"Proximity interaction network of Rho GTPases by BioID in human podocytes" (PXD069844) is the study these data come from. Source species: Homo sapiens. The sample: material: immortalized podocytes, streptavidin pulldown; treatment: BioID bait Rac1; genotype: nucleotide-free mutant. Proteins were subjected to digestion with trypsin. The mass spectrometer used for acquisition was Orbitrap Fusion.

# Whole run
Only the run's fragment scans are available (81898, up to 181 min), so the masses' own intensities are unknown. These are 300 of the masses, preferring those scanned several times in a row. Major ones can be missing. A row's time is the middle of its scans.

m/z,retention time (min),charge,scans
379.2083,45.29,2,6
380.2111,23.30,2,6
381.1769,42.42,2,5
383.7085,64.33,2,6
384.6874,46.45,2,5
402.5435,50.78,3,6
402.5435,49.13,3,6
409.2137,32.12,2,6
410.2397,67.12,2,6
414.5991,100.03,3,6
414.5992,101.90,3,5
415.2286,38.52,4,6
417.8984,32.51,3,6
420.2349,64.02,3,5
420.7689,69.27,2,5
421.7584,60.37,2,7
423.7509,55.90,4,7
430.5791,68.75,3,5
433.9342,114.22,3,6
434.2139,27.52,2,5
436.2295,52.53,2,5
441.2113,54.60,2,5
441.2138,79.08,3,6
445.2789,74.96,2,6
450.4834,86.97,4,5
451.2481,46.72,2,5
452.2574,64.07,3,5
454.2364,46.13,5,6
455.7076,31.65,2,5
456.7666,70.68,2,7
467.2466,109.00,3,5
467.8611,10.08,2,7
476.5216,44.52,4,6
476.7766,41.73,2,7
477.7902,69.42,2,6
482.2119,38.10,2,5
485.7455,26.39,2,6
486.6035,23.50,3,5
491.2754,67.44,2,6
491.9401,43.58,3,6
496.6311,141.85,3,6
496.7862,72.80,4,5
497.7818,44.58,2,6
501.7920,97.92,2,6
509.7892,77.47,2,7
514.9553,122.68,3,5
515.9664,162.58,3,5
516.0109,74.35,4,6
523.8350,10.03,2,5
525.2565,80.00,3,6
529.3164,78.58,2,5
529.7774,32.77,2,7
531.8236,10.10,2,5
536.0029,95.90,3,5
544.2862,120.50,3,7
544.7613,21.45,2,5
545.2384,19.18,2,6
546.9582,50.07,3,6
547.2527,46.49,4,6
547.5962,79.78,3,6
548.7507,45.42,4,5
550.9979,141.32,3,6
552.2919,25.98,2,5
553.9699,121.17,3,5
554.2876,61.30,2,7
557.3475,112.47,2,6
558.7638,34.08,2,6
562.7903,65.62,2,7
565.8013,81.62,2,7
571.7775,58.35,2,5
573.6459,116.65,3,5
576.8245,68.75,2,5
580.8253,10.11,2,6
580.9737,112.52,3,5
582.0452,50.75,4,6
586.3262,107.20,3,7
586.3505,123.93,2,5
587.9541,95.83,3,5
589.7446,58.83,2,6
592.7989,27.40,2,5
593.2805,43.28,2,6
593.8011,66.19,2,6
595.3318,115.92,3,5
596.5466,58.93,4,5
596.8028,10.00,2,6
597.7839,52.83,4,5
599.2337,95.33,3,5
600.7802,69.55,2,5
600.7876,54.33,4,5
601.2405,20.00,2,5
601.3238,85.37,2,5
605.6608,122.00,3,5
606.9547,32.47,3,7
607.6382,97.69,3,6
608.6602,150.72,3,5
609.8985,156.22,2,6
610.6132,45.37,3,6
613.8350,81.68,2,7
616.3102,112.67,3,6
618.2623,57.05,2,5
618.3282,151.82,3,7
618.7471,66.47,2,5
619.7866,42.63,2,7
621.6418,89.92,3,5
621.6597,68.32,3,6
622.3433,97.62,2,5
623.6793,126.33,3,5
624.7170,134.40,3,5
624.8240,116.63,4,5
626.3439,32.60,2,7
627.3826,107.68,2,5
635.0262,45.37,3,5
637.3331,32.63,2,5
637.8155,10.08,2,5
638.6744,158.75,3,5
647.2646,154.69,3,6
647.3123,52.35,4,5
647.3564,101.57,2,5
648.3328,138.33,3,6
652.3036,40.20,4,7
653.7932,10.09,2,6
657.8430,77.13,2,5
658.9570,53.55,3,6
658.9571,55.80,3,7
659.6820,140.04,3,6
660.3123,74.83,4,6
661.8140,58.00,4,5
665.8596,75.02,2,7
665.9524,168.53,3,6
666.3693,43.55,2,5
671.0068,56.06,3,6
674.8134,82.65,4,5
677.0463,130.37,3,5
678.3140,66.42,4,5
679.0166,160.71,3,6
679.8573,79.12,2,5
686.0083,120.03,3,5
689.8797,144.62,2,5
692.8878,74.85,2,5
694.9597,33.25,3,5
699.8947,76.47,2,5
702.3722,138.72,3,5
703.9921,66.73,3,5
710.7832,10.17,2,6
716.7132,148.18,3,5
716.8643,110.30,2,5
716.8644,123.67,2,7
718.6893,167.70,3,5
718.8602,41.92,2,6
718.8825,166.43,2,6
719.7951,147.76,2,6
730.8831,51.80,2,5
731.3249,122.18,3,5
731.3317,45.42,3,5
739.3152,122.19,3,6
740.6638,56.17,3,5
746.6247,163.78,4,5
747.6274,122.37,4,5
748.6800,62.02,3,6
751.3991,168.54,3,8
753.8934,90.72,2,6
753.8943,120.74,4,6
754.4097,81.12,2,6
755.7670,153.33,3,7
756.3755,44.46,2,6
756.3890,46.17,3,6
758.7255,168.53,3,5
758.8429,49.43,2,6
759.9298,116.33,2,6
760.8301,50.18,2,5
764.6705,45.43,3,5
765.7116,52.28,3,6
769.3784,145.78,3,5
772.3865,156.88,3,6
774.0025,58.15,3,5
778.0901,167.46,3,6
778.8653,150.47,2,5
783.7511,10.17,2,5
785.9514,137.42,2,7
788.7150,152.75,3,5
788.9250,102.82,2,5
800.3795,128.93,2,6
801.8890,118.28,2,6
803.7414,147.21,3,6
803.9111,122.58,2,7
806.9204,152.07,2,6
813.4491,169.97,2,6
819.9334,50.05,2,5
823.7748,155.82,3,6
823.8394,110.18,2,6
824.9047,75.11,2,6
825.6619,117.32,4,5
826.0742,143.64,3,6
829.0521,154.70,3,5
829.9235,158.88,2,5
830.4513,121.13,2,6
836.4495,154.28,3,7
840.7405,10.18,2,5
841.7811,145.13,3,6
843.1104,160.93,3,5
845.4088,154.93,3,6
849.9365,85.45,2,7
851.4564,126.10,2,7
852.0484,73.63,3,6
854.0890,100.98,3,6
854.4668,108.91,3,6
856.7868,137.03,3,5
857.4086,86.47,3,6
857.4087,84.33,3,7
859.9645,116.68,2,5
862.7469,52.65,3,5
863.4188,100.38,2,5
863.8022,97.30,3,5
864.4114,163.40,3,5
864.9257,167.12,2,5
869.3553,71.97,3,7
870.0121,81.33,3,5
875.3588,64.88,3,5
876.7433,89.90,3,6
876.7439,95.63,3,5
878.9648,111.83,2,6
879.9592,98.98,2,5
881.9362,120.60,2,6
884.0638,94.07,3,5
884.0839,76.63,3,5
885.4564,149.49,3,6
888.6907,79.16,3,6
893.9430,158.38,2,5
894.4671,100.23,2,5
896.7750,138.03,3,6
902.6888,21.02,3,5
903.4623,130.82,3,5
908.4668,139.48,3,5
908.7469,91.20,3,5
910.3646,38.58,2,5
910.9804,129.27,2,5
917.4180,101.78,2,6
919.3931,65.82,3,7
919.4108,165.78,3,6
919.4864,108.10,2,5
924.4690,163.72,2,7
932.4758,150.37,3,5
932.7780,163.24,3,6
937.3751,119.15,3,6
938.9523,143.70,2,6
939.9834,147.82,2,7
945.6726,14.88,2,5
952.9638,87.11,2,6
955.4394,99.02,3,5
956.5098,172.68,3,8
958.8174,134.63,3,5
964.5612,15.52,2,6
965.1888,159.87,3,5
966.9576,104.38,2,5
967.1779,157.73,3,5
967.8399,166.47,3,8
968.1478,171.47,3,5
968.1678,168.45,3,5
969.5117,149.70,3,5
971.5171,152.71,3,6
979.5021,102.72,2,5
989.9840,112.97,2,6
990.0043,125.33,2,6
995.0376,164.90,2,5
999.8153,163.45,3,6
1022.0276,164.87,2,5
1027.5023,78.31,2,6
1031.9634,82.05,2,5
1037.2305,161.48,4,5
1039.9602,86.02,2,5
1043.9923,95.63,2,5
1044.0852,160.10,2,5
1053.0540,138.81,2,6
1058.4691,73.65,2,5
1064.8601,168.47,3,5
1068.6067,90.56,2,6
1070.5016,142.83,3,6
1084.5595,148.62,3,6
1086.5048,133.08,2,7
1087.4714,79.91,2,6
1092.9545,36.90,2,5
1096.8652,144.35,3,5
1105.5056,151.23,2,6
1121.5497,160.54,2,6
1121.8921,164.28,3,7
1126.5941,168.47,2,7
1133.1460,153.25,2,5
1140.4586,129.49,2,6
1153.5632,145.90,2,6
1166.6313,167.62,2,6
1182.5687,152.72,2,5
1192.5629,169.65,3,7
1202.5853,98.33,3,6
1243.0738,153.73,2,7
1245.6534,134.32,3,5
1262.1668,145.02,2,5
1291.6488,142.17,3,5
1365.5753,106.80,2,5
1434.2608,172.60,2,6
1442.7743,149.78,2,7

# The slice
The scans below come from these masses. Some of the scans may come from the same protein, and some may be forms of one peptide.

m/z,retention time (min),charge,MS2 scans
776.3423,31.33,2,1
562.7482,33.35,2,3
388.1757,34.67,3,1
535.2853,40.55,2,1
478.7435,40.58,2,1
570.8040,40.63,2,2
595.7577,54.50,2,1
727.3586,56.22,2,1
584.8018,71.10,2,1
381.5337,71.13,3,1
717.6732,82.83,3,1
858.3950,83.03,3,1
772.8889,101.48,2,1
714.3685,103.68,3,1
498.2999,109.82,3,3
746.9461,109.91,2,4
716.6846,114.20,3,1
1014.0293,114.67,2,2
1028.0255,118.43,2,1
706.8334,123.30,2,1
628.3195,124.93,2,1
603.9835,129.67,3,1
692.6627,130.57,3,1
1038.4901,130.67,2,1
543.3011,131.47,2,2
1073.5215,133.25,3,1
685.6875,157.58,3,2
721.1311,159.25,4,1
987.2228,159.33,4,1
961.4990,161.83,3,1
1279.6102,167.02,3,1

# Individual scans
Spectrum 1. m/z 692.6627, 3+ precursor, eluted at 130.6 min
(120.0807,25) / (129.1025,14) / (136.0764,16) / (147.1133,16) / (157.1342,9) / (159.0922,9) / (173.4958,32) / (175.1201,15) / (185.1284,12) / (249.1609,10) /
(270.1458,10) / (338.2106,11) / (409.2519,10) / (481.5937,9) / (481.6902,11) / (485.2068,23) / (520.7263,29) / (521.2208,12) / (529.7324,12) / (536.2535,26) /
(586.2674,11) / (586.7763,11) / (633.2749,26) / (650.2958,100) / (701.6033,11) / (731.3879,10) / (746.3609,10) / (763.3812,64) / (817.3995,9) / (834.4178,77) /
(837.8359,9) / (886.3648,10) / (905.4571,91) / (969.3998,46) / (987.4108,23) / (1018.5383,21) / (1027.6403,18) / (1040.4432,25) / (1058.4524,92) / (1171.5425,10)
Matched peaks: 650.30 y(5), 1058.45 b(10), 905.46 y(8), 834.42 y(7), 763.38 y(6), 969.40 b(9)-H2O, 536.25 y(4), 633.27 y(5)-NH3, 1040.44 b(10)-H2O, 987.41 b(9), 1018.54 y(9), 175.12 y(1), 185.13 int. AI, 746.36 y(6)-NH3, 886.36 b(8), 1171.54 b(11), 817.40 y(7)-NH3, 157.13 int. AI-CO
Rank 1: APGQLEC(cm)ETAIAALNSC(cm)LR
How sure: near certain, 99%
From: Talin-1 (TLN1, Q9Y490)

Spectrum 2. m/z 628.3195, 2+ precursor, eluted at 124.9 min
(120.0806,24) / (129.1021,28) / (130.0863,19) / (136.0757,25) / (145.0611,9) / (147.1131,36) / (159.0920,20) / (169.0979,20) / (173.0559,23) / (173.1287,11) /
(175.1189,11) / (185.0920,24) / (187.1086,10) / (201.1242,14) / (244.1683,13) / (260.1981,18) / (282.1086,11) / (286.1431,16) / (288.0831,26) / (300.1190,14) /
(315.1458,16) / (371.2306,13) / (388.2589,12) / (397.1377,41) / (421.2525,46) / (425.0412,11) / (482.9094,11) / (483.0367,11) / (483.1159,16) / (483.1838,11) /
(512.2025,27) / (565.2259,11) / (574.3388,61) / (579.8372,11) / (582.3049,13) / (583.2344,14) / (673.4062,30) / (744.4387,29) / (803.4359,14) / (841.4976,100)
Matched peaks: 841.50 y(7), 574.34 y(4), 421.25 y(7)^2, 397.14 b(4)-H2O, 147.11 y(1), 673.41 y(5), 744.44 y(6), 129.10 y(1)-H2O, 512.20 b(5), 288.08 int. GDD, 185.09 b(2), 173.06 int. GD, 159.09 imm W, 169.10 int. PA, 130.09 y(1)-NH3, 260.20 y(2), 315.15 int. WQ, 583.23 b(6), 300.12 b(3), 371.23 y(3)-NH3, 582.30 int. PAVWQ, 388.26 y(3), 282.11 b(3)-H2O, 565.23 b(6)-H2O, 145.06 int. GD-CO
Rank 1: (fo)-VGDDPAVWQLK
How sure: very likely, 85%
Not ruled out: none of these (long shot, 15%)
From: Talin-1 (TLN1, Q9Y490)

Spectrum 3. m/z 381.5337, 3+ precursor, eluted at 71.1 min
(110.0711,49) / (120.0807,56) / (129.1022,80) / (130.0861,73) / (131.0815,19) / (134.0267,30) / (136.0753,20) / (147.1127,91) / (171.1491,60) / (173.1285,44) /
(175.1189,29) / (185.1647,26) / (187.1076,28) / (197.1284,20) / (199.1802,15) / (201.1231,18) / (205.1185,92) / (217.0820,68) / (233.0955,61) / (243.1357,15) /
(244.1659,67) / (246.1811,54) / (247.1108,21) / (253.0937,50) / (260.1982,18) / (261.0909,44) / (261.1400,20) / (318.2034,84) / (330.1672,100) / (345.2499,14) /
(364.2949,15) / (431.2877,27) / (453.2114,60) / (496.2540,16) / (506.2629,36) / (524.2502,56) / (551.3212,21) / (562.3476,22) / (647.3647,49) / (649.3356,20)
Matched peaks: 147.11 y(1), 129.10 y(1)-H2O, 130.09 y(1)-NH3, 453.21 b(4), 524.25 b(5), 246.18 y(2), 110.07 imm H, 173.13 y(3)^2, 506.26 y(4), 201.12 b(2), 496.25 a(5), 345.25 y(3)
Rank 1: SLHDALC(cm)VVK
How sure: near certain, 99%
From: T-complex protein 1 subunit alpha (TCP1, P17987)

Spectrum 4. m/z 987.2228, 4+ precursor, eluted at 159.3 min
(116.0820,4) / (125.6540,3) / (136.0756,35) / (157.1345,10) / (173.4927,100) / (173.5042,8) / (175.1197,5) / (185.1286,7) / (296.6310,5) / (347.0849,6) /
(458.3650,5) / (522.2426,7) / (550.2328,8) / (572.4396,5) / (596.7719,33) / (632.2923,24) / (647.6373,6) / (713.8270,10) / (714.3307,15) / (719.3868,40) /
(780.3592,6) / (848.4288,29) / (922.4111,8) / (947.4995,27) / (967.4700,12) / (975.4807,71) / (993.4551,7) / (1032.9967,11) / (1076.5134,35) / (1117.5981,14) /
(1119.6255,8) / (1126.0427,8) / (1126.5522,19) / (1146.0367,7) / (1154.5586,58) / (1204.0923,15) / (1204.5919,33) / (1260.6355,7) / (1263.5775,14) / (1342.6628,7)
Matched peaks: 1154.56 y(22)^2, 719.39 y(6), 1076.51 y(20)^2, 136.08 imm Y, 1204.59 y(23)^2 M+1, 848.43 y(7), 947.50 y(8), 1126.55 y(21)^2 M+1, 1204.09 y(23)^2, 1263.58 b(13), 1117.60 y(10), 1033.00 y(19)^2, 157.13 a(2), 550.23 b(5), 1126.04 y(21)^2, 922.41 b(9), 1146.04 y(22)-NH3^2, 1260.64 y(24)^2, 185.13 b(2), 522.24 a(5), 175.12 y(1)
Rank 1: ALC(cm)GFTEAAAQAAYLVGVSDPNSQAGQQGLVEPTQFAR with a sodium ion in place of a proton (+21.982 Da); the site is not settled
How sure: toss-up, 40%
Not ruled out: none of these (toss-up, 60%)
From: Talin-1 (TLN1, Q9Y490), if the peptide is right

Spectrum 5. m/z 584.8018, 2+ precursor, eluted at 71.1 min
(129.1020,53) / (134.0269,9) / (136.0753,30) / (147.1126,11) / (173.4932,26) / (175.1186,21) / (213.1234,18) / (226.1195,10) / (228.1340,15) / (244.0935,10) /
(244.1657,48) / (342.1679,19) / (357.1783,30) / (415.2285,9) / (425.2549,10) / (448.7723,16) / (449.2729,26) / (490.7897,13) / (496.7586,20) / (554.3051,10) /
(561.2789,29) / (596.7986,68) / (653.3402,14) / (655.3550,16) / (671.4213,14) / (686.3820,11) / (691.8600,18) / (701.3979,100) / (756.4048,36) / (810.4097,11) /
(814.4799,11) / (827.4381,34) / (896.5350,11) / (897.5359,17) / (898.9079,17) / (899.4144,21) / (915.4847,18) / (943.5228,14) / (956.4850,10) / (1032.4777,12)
Matched peaks: 756.40 y(6), 827.44 y(7), 175.12 y(1), 342.17 b(3), 213.12 b(2), 655.36 y(5), 810.41 y(7)-NH3, 956.49 y(8), 554.31 y(4), 425.25 y(3)
Rank 1: (fo)-ALEATTEHIR
How sure: very likely, 85%
Not ruled out: none of these (long shot, 15%)
From: Talin-1 (TLN1, Q9Y490)

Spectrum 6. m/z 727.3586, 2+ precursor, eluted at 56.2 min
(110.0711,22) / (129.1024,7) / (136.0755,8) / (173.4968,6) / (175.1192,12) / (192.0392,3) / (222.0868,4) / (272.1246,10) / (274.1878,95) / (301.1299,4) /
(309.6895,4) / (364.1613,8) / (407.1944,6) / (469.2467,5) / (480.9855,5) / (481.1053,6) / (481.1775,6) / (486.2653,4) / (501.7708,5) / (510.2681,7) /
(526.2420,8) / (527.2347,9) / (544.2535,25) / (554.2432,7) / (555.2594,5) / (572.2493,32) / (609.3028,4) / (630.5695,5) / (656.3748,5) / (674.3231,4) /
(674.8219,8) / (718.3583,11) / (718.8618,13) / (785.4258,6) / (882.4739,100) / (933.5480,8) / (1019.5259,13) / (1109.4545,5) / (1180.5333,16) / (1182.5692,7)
Matched peaks: 882.47 y(8), 274.19 y(2), 572.25 b(5), 544.25 a(5), 110.07 imm H, 1180.53 b(11), 1019.53 y(9), 718.86 parent-H2O^2 M+1, 175.12 y(1), 718.36 parent-H2O^2, 272.12 b(3), 136.08 imm Y, 364.16 int. HPE, 554.24 b(5)-H2O, 510.27 y(9)^2, 785.43 y(7), 656.37 y(6), 469.25 y(4)-NH3, 301.13 int. YH, 486.27 y(4)
Rank 1: EAAYHPEVAPDVR
How sure: near certain, 99%
From: Talin-1 (TLN1, Q9Y490)

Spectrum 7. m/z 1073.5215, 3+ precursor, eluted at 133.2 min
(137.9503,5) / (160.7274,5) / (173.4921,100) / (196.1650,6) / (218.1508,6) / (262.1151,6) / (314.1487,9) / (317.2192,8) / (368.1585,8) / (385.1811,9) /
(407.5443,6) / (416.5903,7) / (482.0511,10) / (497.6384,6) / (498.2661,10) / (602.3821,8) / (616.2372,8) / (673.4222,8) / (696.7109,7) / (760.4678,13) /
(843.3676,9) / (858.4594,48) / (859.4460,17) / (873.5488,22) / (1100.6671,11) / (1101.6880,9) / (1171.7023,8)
Matched peaks: 858.46 y(17)^2, 873.55 y(9), 760.47 y(8), 1100.67 y(11), 498.27 b(5), 314.15 b(3), 385.18 b(4), 602.38 y(6), 1171.70 y(12), 673.42 y(7), 616.24 int. PGC(cm)TQA, 317.22 y(3), 368.16 b(4)-NH3, 218.15 y(2)
Rank 1: ANQAIQMAC(cm)QSLGEPGC(cm)TQAQVLSAATIVAK
How sure: very likely, 90%
From: Talin-1 (TLN1, Q9Y490)

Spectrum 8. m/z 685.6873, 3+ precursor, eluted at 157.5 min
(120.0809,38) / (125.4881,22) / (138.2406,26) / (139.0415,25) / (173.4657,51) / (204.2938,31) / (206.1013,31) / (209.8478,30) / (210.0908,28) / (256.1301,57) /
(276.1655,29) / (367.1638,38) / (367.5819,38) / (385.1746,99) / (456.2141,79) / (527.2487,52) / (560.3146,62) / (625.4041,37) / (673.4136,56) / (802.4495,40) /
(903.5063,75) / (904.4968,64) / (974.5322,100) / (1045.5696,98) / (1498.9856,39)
Matched peaks: 974.53 y(9), 385.17 b(3), 1045.57 y(10), 456.21 b(4), 903.51 y(8), 560.31 y(5), 256.13 b(2), 673.41 y(6), 527.25 b(5), 802.45 y(7), 367.16 b(3)-H2O
Rank 1: (fo)-LNEAAAGLNQAATELVQASR
How sure: toss-up, 40%
Not ruled out: none of these (toss-up, 60%)
From: Talin-1 (TLN1, Q9Y490), if the peptide is right

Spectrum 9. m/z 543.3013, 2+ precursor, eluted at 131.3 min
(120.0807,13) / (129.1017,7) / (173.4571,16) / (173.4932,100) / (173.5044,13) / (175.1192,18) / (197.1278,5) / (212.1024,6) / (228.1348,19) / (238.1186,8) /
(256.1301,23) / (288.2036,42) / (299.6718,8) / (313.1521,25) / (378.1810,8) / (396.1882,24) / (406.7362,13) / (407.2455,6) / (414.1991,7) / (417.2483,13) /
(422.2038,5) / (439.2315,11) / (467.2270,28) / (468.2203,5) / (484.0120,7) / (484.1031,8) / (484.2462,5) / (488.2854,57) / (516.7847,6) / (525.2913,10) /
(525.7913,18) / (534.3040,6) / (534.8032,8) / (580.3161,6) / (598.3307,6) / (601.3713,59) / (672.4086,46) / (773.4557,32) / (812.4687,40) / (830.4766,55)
Matched peaks: 601.37 y(5), 488.29 y(4), 830.48 y(8), 672.41 y(6), 288.20 y(2), 812.47 y(8)-H2O, 773.46 y(7), 467.23 b(5)-H2O, 313.15 b(3), 396.19 b(4)-H2O, 256.13 b(2), 228.13 a(2), 175.12 y(1), 417.25 y(3), 406.74 y(8)-H2O^2, 534.80 parent-H2O^2 M+1, 238.12 b(2)-H2O, 414.20 b(4), 534.30 parent-H2O^2, 580.32 b(6)-H2O
Rank 1: (fo)-NLGTALAELR
How sure: very likely, 90%
From: Talin-1 (TLN1, Q9Y490)

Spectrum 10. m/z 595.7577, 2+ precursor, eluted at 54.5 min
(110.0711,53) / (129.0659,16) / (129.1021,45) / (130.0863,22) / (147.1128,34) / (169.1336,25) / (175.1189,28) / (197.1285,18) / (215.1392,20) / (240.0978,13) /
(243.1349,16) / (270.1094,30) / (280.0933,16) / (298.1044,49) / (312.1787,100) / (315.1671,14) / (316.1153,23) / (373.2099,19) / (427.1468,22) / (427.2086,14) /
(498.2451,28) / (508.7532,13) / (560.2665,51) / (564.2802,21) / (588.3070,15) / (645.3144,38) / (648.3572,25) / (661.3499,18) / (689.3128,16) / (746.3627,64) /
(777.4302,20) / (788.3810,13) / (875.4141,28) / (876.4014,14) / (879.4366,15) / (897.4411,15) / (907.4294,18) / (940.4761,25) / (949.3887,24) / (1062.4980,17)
Matched peaks: 312.18 y(2), 746.36 y(6), 110.07 imm H, 298.10 b(3)-H2O, 645.31 y(5), 175.12 y(1), 498.25 y(4), 875.41 y(7), 316.12 b(3), 427.15 b(4)-H2O, 427.21 y(3)
Rank 1: (fo)-EGTETFADHR
How sure: likely, 70%
Not ruled out: EGT(fo)ETFADHR (long shot, 15%); none of these (long shot, 15%)
From: Talin-1 (TLN1, Q9Y490)

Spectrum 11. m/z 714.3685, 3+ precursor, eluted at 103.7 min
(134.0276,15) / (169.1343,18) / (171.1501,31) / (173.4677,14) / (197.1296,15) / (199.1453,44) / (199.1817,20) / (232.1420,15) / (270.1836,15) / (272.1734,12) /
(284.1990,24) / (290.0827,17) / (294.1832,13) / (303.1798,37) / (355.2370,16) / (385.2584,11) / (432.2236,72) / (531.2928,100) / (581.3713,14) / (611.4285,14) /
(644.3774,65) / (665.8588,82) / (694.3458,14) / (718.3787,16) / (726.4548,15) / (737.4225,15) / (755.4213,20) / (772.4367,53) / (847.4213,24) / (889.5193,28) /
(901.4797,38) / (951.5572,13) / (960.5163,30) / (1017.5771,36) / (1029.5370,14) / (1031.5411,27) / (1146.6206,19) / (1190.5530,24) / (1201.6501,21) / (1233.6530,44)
Matched peaks: 531.29 y(5), 432.22 y(4), 644.38 y(6), 772.44 y(7), 199.15 b(2), 901.48 y(8), 303.18 y(3), 171.15 a(2), 1190.55 y(10), 169.13 int. PV-CO, 290.08 int. C(cm)Q, 270.18 b(3), 197.13 int. PV, 232.14 y(2), 737.42 b(8)-H2O, 1029.54 y(9), 581.37 b(6), 951.56 b(10)
Rank 1: VVAPTISSPVC(cm)QEQLVEAGR
How sure: near certain, 99%
From: Talin-1 (TLN1, Q9Y490)
Likely interfering peptide: ILGLAIESQDAGIK, charge 2, m/z 714.41; its peaks: 284.20 b(3), 718.38 y(7), 847.42 y(8), 1031.54 y(10), 1201.65 y(12)

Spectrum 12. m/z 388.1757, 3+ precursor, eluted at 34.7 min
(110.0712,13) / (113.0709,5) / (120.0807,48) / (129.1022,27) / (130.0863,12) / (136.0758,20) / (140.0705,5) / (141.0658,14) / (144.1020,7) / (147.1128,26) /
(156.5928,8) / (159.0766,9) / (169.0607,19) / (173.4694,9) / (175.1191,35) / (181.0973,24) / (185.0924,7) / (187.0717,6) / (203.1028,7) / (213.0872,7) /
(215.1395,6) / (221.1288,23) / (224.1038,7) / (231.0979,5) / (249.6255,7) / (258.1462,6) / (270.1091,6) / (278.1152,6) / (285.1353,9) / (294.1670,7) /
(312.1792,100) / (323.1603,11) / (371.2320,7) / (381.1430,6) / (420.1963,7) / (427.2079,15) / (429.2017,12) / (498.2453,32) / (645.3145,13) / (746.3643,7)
Matched peaks: 312.18 y(2), 120.08 imm F, 175.12 y(1), 498.25 y(4), 169.06 b(2)-H2O, 427.21 y(3), 645.31 y(5), 110.07 imm H, 429.20 y(7)-H2O^2, 323.16 y(5)^2, 159.08 a(2), 156.59 y(2)^2, 294.17 y(2)-H2O, 203.10 int. TE-CO, 249.63 y(4)^2, 213.09 int. TE-H2O, 746.36 y(6), 270.11 b(3)-H2O, 187.07 b(2), 231.10 int. TE
Rank 1: EGTETFADHR
How sure: near certain, 99%
From: Talin-1 (TLN1, Q9Y490)

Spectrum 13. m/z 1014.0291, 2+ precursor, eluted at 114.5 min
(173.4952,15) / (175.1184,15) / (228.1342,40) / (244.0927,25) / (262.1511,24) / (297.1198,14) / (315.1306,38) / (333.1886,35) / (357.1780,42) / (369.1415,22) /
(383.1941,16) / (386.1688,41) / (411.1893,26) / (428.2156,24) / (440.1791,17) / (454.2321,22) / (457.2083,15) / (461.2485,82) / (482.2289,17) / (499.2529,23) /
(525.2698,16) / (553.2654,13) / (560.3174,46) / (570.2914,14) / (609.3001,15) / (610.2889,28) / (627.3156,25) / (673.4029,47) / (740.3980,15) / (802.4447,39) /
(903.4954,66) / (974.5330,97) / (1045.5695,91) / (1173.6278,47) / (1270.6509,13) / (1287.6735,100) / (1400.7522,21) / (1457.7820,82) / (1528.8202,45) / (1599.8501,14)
Matched peaks: 1287.67 y(12), 974.53 y(9), 1045.57 y(10), 1457.78 y(14), 461.25 y(4), 903.50 y(8), 1173.63 y(11), 673.40 y(6), 560.32 y(5), 1528.82 y(15), 357.18 b(3), 386.17 int. NEAA, 228.13 b(2), 802.44 y(7), 315.13 int. NEA, 333.19 y(3), 610.29 b(7)-NH3, 411.19 b(4)-NH3, 627.32 b(7), 244.09 int. NE, 428.22 b(4), 262.15 y(2), 499.25 b(5), 1400.75 y(13), 482.23 b(5)-NH3, 609.30 b(7)-H2O, 740.40 b(8), 175.12 y(1), 297.12 int. NEA-H2O, 570.29 b(6), 1599.85 y(16), 1270.65 y(12)-NH3, 553.27 b(6)-NH3
Rank 1: LNEAAAGLNQAATELVQASR
How sure: near certain, 98%
From: Talin-1 (TLN1, Q9Y490)

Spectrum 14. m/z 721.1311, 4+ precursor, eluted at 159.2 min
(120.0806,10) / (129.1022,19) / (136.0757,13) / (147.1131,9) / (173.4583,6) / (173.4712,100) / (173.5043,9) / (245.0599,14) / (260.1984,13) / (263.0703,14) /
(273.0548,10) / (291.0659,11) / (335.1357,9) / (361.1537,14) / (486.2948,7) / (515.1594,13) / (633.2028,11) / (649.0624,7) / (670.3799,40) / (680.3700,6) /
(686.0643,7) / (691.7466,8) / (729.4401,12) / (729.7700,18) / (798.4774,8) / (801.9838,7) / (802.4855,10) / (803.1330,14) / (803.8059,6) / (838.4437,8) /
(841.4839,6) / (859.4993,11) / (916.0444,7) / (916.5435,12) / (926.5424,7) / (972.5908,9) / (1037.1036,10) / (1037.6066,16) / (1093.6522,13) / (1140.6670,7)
Matched peaks: 670.38 y(6), 129.10 y(1)-H2O, 729.77 y(19)^3 M+1, 1037.61 y(18)^2 M+1, 263.07 a(2), 136.08 imm Y, 260.20 y(2), 515.16 b(5)-H2O, 1093.65 y(19)^2, 916.54 y(16)^2 M+1, 729.44 y(19)^3, 859.50 y(15)^2, 291.07 b(2), 1037.10 y(18)^2, 273.05 b(2)-H2O, 802.49 y(14)^2 M+1, 335.14 int. NGY, 147.11 y(1), 972.59 y(17)^2, 691.75 y(18)^3, 798.48 y(7), 916.04 y(16)^2, 801.98 y(14)^2, 926.54 y(8), 486.29 y(4), 1140.67 y(10)
Rank 1: EC(cm)ANGYLELLDHVLLTLQKPSPELK
How sure: near certain, 99%
From: Talin-1 (TLN1, Q9Y490)

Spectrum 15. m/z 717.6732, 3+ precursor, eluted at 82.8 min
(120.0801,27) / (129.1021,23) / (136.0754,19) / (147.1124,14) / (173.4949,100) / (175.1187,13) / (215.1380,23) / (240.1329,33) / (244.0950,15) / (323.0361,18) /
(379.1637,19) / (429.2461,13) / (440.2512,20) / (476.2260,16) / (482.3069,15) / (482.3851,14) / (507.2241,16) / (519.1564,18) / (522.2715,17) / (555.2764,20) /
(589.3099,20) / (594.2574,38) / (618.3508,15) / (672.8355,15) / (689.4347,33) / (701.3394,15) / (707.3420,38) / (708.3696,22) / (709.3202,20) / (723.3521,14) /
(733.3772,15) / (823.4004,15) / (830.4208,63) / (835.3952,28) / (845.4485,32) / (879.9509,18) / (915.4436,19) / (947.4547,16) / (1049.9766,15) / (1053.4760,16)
Matched peaks: 707.34 y(6), 594.26 y(5), 240.13 b(3)-H2O, 835.40 y(7), 129.10 y(1)-H2O, 555.28 int. PTIQD, 440.25 int. PTIQ, 379.16 y(3), 915.44 y(17)-CH4SO^2, 1053.48 y(9), 947.45 y(17)^2, 507.22 y(4), 147.11 y(1)
Rank 1: ASVPTIQDQASAM(ox)QLSQC(cm)AK
How sure: very likely, 90%
From: Talin-1 (TLN1, Q9Y490)

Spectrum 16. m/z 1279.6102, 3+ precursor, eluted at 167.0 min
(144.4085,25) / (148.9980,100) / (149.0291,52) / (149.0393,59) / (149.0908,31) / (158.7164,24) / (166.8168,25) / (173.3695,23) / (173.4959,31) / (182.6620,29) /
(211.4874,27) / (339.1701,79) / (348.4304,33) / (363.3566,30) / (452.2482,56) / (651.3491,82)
Matched peaks: 651.35 b(6), 339.17 b(3), 452.25 b(4)
Rank 1: (pyro)-QNLLQAAGNVGQASGELLQQIGESDTDPHFQIC(cm)ASR
How sure: toss-up, 60%
Not ruled out: none of these (toss-up, 40%)
From: a variant or close relative of Talin-1 (TLN1, Q9Y490), if the peptide is right

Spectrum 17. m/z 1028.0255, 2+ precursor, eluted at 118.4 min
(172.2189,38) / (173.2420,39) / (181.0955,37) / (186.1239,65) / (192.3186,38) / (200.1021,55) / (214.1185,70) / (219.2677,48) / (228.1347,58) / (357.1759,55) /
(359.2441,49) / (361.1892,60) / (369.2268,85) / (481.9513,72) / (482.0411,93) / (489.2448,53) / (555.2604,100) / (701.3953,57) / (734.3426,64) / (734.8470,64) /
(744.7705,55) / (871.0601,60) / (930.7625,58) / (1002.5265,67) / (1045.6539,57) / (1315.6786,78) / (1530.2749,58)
Matched peaks: 1315.68 y(12), 214.12 int. AAA, 1002.53 y(9), 361.19 y(3), 228.13 b(2), 701.40 y(6), 357.18 b(3), 200.10 int. AAG, 489.24 y(4)
Rank 1: LNEAAAGLNQAATELVQAS(fo)R
How sure: toss-up, 40%
Not ruled out: none of these (toss-up, 60%)
From: Talin-1 (TLN1, Q9Y490), if the peptide is right

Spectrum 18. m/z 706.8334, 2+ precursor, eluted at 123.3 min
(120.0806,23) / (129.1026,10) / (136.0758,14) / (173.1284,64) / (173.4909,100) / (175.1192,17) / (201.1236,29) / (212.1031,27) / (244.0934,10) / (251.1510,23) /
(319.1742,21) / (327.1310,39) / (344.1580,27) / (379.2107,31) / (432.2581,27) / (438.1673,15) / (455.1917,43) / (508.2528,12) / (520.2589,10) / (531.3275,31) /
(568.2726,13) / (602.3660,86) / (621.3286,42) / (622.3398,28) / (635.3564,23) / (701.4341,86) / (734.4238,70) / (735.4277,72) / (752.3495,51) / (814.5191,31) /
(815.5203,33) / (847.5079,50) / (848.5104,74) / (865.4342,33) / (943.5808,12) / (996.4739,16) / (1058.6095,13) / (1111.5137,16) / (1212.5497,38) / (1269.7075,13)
Matched peaks: 173.13 a(2), 752.35 y(6), 1212.55 y(10), 865.43 y(7), 201.12 b(2), 175.12 y(1), 996.47 y(8), 520.26 y(4)
Rank 1: TVTDMLMTIC(cm)AR
How sure: near certain, 99%
From: Talin-1 (TLN1, Q9Y490)
Likely interfering peptide: IHQIELIPNDQLVAVISGR, charge 3, m/z 705.74; its peaks: 251.15 b(2), 319.17 y(3), 379.21 b(3), 432.26 y(4), 531.33 y(5), 602.37 y(6), 701.43 y(7), 734.42 b(6), 814.52 y(8), 847.51 b(7), 1058.61 b(9)

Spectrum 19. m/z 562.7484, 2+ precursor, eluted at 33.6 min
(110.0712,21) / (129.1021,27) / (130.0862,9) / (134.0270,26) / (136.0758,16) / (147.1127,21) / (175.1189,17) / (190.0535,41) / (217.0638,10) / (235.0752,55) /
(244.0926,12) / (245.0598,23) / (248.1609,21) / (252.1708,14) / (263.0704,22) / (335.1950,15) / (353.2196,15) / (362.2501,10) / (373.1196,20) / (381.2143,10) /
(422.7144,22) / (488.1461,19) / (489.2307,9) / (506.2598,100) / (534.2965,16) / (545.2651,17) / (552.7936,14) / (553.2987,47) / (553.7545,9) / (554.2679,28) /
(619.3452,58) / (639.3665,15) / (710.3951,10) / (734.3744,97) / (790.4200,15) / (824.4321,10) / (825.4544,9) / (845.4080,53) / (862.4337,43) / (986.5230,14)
Matched peaks: 506.26 y(5), 734.37 y(7), 619.35 y(6), 235.08 a(2), 845.41 y(8)-NH3, 862.43 y(8), 129.10 y(1)-H2O, 134.03 a(1), 245.06 b(2)-H2O, 422.71 y(8)-H2O^2, 263.07 b(2), 147.11 y(1), 248.16 y(2), 373.12 b(3)-H2O, 488.15 b(4)-H2O, 335.20 y(3), 244.09 int. QD, 489.23 y(5)-NH3, 130.09 y(1)-NH3, 553.75 parent-H2O^2
Rank 1: C(cm)TQDLGNSTK
How sure: near certain, 99%
From: Talin-1 (TLN1, Q9Y490)

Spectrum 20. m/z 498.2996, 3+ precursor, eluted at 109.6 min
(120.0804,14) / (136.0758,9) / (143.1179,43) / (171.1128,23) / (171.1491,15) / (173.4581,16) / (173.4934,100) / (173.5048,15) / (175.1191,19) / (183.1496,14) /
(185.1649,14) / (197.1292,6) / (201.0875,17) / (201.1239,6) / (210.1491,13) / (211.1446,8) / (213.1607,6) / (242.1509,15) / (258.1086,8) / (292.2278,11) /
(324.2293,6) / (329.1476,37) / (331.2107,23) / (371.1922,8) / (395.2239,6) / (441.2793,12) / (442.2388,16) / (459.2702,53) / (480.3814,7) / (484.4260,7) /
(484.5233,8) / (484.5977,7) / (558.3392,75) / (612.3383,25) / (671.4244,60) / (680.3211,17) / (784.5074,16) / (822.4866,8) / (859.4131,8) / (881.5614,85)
Matched peaks: 881.56 y(8), 558.34 y(5), 671.42 y(6), 459.27 y(4), 143.12 a(2), 329.15 int. AEQ, 612.34 b(6), 331.21 y(3), 171.11 b(2), 175.12 y(1), 201.09 int. AE, 442.24 y(4)-NH3, 784.51 y(7), 242.15 b(3), 185.16 int. LV-CO, 183.15 int. IP-CO, 441.28 y(8)^2, 258.11 int. EQ, 211.14 int. IP, 371.19 b(4), 324.23 int. IPL, 213.16 int. LV
Rank 1: AVAEQIPLLVQGVR
How sure: near certain, 99%
From: Talin-1 (TLN1, Q9Y490)

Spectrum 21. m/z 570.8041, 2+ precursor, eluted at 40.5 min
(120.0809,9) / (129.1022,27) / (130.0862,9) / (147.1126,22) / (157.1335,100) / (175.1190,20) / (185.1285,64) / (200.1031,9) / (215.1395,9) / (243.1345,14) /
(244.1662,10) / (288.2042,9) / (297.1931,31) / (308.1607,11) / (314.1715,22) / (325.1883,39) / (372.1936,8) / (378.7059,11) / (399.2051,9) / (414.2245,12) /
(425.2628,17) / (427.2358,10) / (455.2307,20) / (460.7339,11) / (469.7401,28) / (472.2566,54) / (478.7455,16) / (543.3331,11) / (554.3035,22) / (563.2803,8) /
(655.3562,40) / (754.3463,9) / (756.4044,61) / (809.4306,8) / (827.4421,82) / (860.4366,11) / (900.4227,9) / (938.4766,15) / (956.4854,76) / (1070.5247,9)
Relative to scan 5, the neutral mass is about 28.00 Da lighter. Shared peaks include scan 5's y(1), y(3), y(4), y(5), y(6), y(7) and y(8). Moved by the same mass: that scan's b(2) to 185.13, b(3) to 314.17.
Matched peaks: 157.13 a(2), 827.44 y(7), 956.49 y(8), 185.13 b(2), 756.40 y(6), 655.36 y(5), 469.74 y(8)-H2O^2, 554.30 y(4), 314.17 b(3), 175.12 y(1), 425.26 y(3), 478.75 y(8)^2, 938.48 y(8)-H2O, 243.13 int. LE, 414.22 y(7)^2, 378.71 y(6)^2, 215.14 int. LE-CO, 288.20 y(2), 809.43 y(7)-H2O
Rank 1: ALEATTEHIR
How sure: near certain, 99%
From: Talin-1 (TLN1, Q9Y490)

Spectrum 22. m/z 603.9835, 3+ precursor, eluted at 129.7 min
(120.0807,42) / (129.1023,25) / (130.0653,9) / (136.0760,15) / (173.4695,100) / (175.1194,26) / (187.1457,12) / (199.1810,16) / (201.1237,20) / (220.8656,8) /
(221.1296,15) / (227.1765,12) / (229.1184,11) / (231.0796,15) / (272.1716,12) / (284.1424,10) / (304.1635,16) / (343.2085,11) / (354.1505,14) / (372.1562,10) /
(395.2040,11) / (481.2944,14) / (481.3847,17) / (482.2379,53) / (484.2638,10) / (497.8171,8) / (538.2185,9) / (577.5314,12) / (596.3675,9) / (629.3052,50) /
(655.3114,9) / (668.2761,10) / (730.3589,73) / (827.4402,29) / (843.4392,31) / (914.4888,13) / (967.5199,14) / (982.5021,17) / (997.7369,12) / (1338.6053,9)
Matched peaks: 730.36 y(6), 482.24 y(4), 629.31 y(5), 120.08 imm F, 843.44 y(7), 175.12 y(1), 199.18 int. LL-CO, 136.08 imm Y, 231.08 a(2), 967.52 b(8), 354.15 b(3)-H2O, 914.49 y(8), 227.18 int. LL, 395.20 y(3), 484.26 b(8)^2, 372.16 b(3), 284.14 int. PW
Rank 1: C(cm)PLLKPWALTFSYGR
How sure: near certain, 99%
From: Fructose-bisphosphate aldolase A (ALDOA, P04075)

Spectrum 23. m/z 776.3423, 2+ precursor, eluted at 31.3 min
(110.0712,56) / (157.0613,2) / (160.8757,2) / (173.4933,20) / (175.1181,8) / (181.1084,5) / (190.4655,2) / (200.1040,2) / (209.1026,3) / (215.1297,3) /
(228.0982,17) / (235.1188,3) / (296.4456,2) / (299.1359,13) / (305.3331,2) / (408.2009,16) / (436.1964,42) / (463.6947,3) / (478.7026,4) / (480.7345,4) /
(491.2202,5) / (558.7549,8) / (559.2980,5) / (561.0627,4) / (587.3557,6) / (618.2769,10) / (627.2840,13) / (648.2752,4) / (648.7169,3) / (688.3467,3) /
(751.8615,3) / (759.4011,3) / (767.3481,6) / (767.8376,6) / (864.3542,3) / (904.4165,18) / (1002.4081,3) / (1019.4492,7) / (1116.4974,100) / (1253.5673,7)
Matched peaks: 1116.50 y(9), 110.07 imm H, 436.20 b(5), 904.42 y(7), 228.10 b(3), 408.20 a(5), 627.28 y(10)^2, 299.14 b(4), 618.28 y(10)-H2O^2, 558.75 y(9)^2, 175.12 y(1), 1253.57 y(10), 1019.45 y(8), 767.84 parent-NH3^2, 767.35 parent-H2O^2, 559.30 y(4), 181.11 int. AH-CO, 648.28 b(7), 688.35 y(5), 209.10 int. AH, 1002.41 y(8)-NH3, 864.35 b(9), 235.12 int. HP, 200.10 a(3), 157.06 b(2)
Rank 1: (fo)-GAAAHPDSEEQQQR
How sure: very likely, 85%
Not ruled out: none of these (long shot, 15%)
From: Talin-1 (TLN1, Q9Y490)

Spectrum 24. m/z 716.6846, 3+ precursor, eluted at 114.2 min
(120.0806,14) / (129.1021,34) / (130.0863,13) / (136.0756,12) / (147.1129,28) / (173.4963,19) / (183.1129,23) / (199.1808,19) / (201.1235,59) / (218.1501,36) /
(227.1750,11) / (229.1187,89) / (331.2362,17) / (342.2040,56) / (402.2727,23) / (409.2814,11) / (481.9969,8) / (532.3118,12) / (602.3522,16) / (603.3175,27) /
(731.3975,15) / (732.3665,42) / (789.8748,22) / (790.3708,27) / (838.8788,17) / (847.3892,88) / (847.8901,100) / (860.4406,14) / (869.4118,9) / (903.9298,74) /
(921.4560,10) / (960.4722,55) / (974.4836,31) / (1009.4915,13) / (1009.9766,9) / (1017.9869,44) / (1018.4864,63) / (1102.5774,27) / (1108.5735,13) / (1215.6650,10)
Matched peaks: 847.89 y(15)^2 M+1, 229.12 b(2), 847.39 y(15)^2, 903.93 y(16)^2, 1018.49 y(18)^2 M+1, 201.12 a(2), 342.20 b(3), 960.47 y(17)^2, 1017.99 y(18)^2, 732.37 y(13)^2, 218.15 y(2), 129.10 y(1)-H2O, 974.48 y(9), 147.11 y(1), 790.37 y(14)^2 M+1, 1102.58 y(10), 402.27 y(4), 789.87 y(14)^2, 199.18 int. LL-CO, 838.88 y(15)-NH3^2, 331.24 y(3), 602.35 y(6), 731.40 y(7), 860.44 y(8), 130.09 y(1)-NH3, 227.18 int. LL, 1215.67 y(11)
Rank 1: IDLLDDSC(cm)IKNEEAEALAK
How sure: near certain, 99%
From: Ras-related protein Rab-23 (RAB23, Q9ULC3)

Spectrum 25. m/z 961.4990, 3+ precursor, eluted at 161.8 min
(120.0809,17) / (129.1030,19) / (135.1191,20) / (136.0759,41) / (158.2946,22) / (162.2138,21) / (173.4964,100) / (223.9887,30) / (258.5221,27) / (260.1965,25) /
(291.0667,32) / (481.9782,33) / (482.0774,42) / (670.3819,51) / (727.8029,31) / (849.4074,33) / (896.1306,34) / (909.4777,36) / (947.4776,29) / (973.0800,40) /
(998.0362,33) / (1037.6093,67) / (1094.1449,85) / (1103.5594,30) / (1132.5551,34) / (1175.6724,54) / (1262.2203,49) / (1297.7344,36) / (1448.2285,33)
Relative to scan 14, the neutral mass is about 0.98 Da heavier. Recurring here: that scan's b(2), y(2) and y(6). Moved by the same mass, divided by the ion's charge: that scan's y(17)^2 to 973.08, y(18)^2 to 1037.61, y(19)^2 to 1094.14.
Matched peaks: 1094.14 y(19)^2, 1037.61 y(18)^2, 1175.67 y(20)^2, 670.38 y(6), 136.08 imm Y, 973.08 y(17)^2, 291.07 b(2), 260.20 y(2), 129.10 y(1)-H2O
Rank 1: EC(cm)ANGYLELLDHVLLTLQ(deam)KPSPELK
How sure: likely, 75%
Not ruled out: none of these (long shot, 25%)
From: Talin-1 (TLN1, Q9Y490), if the peptide is right

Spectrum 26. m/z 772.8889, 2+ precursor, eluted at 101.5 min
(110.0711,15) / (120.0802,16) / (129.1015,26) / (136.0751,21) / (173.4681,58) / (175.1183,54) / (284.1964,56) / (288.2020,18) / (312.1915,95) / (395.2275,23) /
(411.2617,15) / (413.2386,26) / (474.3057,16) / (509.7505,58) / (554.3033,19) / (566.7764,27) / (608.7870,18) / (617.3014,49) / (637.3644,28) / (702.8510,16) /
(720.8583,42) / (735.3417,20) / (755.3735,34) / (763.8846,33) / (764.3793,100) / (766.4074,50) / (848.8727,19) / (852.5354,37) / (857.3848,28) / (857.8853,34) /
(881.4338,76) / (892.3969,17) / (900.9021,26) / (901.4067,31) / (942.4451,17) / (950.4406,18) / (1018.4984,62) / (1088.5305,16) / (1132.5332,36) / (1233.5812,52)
Matched peaks: 764.38 parent-NH3^2, 312.19 b(3), 881.43 y(7), 1018.50 y(8), 509.75 y(8)^2, 284.20 a(3), 175.12 y(1), 1233.58 y(10), 766.41 y(6), 617.30 y(10)^2, 1132.53 y(9), 763.88 parent-H2O^2, 637.36 y(5), 566.78 y(9)^2, 413.24 b(4), 395.23 b(4)-H2O, 136.08 imm Y, 608.79 y(10)-NH3^2, 474.31 y(4), 110.07 imm H
Rank 1: (fo)-IGITNHDEYSLVR
How sure: very likely, 90%
From: Talin-1 (TLN1, Q9Y490)

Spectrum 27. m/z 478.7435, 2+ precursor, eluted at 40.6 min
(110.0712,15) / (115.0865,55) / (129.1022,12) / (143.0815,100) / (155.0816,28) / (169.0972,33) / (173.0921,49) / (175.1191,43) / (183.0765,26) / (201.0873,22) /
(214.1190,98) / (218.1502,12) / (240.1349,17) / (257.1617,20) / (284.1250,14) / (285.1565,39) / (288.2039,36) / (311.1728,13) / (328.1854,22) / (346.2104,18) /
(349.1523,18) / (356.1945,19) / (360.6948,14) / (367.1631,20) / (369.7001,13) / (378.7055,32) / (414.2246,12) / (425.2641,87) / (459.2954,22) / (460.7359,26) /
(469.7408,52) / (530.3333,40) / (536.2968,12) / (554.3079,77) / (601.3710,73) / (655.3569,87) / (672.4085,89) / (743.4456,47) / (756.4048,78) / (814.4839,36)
Against scan 21, the neutral mass is about 184.12 Da lighter. Shared peaks include scan 21's y(1), y(2), y(3), y(4), y(5), y(6), y(6)^2 and y(7)^2.
Matched peaks: 425.26 y(3), 655.36 y(5), 756.40 y(6), 554.31 y(4), 469.74 parent-H2O^2, 173.09 a(2), 175.12 y(1), 288.20 y(2), 378.71 y(6)^2, 183.08 b(2)-H2O, 201.09 b(2), 328.19 y(5)^2, 110.07 imm H, 284.13 b(3)-H2O, 369.70 y(6)-H2O^2, 536.30 y(4)-H2O, 414.22 y(7)^2
Rank 1: EATTEHIR
How sure: near certain, 99%
From: Talin-1 (TLN1, Q9Y490)

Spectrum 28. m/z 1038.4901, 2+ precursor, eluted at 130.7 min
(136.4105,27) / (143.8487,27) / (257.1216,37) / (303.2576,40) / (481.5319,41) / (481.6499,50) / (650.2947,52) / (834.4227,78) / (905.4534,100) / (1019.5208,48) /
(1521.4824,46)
Same neutral mass as scan 1, at another charge and at about the same time. The peaks in common include scan 1's y(5), y(7) and y(8).
Matched peaks: 905.45 y(8), 834.42 y(7), 650.29 y(5)
Rank 1: APGQLEC(cm)ETAIAALNSC(cm)LR
How sure: toss-up, 60%
Not ruled out: none of these (toss-up, 40%)
From: Talin-1 (TLN1, Q9Y490), if the peptide is right

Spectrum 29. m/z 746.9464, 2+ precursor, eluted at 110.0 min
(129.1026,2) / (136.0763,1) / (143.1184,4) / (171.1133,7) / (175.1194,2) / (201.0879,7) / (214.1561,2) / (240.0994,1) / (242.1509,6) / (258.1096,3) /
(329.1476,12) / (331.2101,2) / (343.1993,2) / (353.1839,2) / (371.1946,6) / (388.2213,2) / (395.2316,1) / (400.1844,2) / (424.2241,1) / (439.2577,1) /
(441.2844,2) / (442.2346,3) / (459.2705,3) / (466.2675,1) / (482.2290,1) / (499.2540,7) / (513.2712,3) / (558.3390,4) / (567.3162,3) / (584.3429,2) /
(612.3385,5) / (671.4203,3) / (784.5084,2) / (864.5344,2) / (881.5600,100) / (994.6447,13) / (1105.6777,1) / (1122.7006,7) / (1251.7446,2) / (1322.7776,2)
Same neutral mass as scan 20, at another charge and at about the same time. Recurring here: scan 20's y(1), y(3), y(4), y(5), y(6), y(7), y(8) and y(8)^2.
Matched peaks: 881.56 y(8), 994.64 y(9), 329.15 int. AEQ, 499.25 b(5), 1122.70 y(10), 171.11 b(2), 201.09 int. AE, 242.15 b(3), 371.19 b(4), 612.34 b(6), 558.34 y(5), 143.12 a(2), 258.11 int. EQ, 459.27 y(4), 671.42 y(6), 442.23 int. AEQI, 864.53 y(8)-NH3, 441.28 y(8)^2, 1322.78 y(12), 175.12 y(1), 353.18 b(4)-H2O, 343.20 a(4), 214.16 a(3), 1251.74 y(11), 331.21 y(3), 784.51 y(7), 584.34 a(6), 240.10 int. EQ-H2O, 1105.68 y(10)-NH3, 482.23 b(5)-NH3
Rank 1: AVAEQIPLLVQGVR
How sure: near certain, 99%
From: Talin-1 (TLN1, Q9Y490)

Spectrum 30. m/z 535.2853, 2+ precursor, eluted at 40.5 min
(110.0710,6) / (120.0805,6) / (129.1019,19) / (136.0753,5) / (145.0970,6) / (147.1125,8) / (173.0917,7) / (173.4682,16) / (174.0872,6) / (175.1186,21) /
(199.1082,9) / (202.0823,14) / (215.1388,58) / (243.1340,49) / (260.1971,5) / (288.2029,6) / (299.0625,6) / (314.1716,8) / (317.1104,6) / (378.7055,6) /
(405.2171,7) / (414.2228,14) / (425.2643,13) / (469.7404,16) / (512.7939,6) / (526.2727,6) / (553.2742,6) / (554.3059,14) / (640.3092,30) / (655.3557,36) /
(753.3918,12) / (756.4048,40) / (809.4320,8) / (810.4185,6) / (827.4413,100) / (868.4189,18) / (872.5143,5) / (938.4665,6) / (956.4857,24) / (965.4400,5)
Relative to scan 21, this peptide measures about 71.04 Da lighter. Shared peaks include that scan's y(3), y(4), y(5), y(6), y(6)^2, y(7), y(7)^2 and y(8). Moved by the same mass: scan 21's b(3) to 243.13 (b(2) here).
Matched peaks: 827.44 y(7), 215.14 a(2), 243.13 b(2), 756.40 y(6), 655.36 y(5), 956.49 y(8), 175.12 y(1), 469.74 y(8)-H2O^2, 554.31 y(4), 414.22 y(7)^2, 425.26 y(3), 809.43 y(7)-H2O, 314.17 b(3), 173.09 int. AT, 405.22 y(7)-H2O^2, 145.10 int. AT-CO, 378.71 y(6)^2, 288.20 y(2), 810.42 y(7)-NH3, 938.47 y(8)-H2O, 110.07 imm H
Rank 1: LEATTEHIR
How sure: near certain, 99%
From: Talin-1 (TLN1, Q9Y490)

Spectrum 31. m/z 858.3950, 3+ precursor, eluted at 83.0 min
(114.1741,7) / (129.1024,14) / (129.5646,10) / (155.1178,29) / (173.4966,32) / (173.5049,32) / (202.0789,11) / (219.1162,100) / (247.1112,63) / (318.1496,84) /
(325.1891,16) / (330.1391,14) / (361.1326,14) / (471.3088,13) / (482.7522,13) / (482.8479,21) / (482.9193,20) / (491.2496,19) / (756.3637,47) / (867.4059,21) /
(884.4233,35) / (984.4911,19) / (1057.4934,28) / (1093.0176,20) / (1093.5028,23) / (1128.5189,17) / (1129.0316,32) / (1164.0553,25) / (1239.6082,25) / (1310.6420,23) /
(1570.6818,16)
Matched peaks: 219.12 a(2), 318.15 b(3), 247.11 b(2), 756.36 y(7), 884.42 y(8), 1057.49 y(20)^2, 1164.06 y(23)^2, 1239.61 y(12), 1310.64 y(13), 867.41 y(8)-NH3, 1093.02 y(21)^2, 491.25 y(4), 1128.52 y(22)^2, 325.19 b(4)-CH4SO, 330.14 int. TNN, 129.10 y(1)-H2O
Rank 1: M(ox)VAAATNNLC(cm)EAANAAVQGHASQEK
How sure: very likely, 90%
From: Talin-1 (TLN1, Q9Y490)

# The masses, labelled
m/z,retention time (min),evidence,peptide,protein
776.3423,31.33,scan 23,(fo)-GAAAHPDSEEQQQR,TLN1
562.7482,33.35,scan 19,C(cm)TQDLGNSTK,TLN1
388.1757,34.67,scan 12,EGTETFADHR,TLN1
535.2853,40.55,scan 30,LEATTEHIR,TLN1
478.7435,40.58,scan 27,EATTEHIR,TLN1
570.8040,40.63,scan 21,ALEATTEHIR,TLN1
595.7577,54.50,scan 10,(fo)-EGTETFADHR (site uncertain),TLN1
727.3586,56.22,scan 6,EAAYHPEVAPDVR,TLN1
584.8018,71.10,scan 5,(fo)-ALEATTEHIR,TLN1
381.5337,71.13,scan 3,SLHDALC(cm)VVK,TCP1
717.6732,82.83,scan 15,ASVPTIQDQASAM(ox)QLSQC(cm)AK,TLN1
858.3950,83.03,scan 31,M(ox)VAAATNNLC(cm)EAANAAVQGHASQEK,TLN1
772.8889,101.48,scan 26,(fo)-IGITNHDEYSLVR,TLN1
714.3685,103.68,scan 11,VVAPTISSPVC(cm)QEQLVEAGR,TLN1
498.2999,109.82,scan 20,AVAEQIPLLVQGVR,TLN1
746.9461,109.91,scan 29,AVAEQIPLLVQGVR,TLN1
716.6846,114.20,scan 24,IDLLDDSC(cm)IKNEEAEALAK,RAB23
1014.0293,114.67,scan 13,LNEAAAGLNQAATELVQASR,TLN1
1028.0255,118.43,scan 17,LNEAAAGLNQAATELVQAS(fo)R (only a guess),"TLN1, if the peptide is right"
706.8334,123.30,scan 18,TVTDMLMTIC(cm)AR,TLN1
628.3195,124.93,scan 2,(fo)-VGDDPAVWQLK,TLN1
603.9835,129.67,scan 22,C(cm)PLLKPWALTFSYGR,ALDOA
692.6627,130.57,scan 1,APGQLEC(cm)ETAIAALNSC(cm)LR,TLN1
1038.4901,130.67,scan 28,APGQLEC(cm)ETAIAALNSC(cm)LR (uncertain),"TLN1, if the peptide is right"
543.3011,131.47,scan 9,(fo)-NLGTALAELR,TLN1
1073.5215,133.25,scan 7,ANQAIQMAC(cm)QSLGEPGC(cm)TQAQVLSAATIVAK,TLN1
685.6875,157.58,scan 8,(fo)-LNEAAAGLNQAATELVQASR (only a guess),"TLN1, if the peptide is right"
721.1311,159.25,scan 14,EC(cm)ANGYLELLDHVLLTLQKPSPELK,TLN1
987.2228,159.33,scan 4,"ALC(cm)GFTEAAAQAAYLVGVSDPNSQAGQQGLVEPTQFAR plus a sodium ion in place of a proton (+21.982 Da), site not determined (only a guess)","TLN1, if the peptide is right"
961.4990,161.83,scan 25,EC(cm)ANGYLELLDHVLLTLQ(deam)KPSPELK (uncertain),"TLN1, if the peptide is right"
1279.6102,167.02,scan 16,(pyro)-QNLLQAAGNVGQASGELLQQIGESDTDPHFQIC(cm)ASR (uncertain),"a variant or close relative of TLN1, if the peptide is right"

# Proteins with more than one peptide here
- Scans 1, 2, 5, 6, 7, 9, 10, 11, 12, 13, 14, 15, 18, 19, 20, 21, 23, 26, 27, 29, 30 and 31: 19 peptides of Talin-1 (TLN1, Q9Y490). These scans cover residues 107-131, 722-741, 876-889, 958-971, 1006-1035, 1087-1096, 1242-1261, 1470-1500, 1655-1673, 2007-2016, 2105-2115, 2145-2154, 2221-2233, 2242-2266 and 2399-2423 of its 2541 residues. Scans 4, 8, 16, 17, 25 and 28 may belong here too.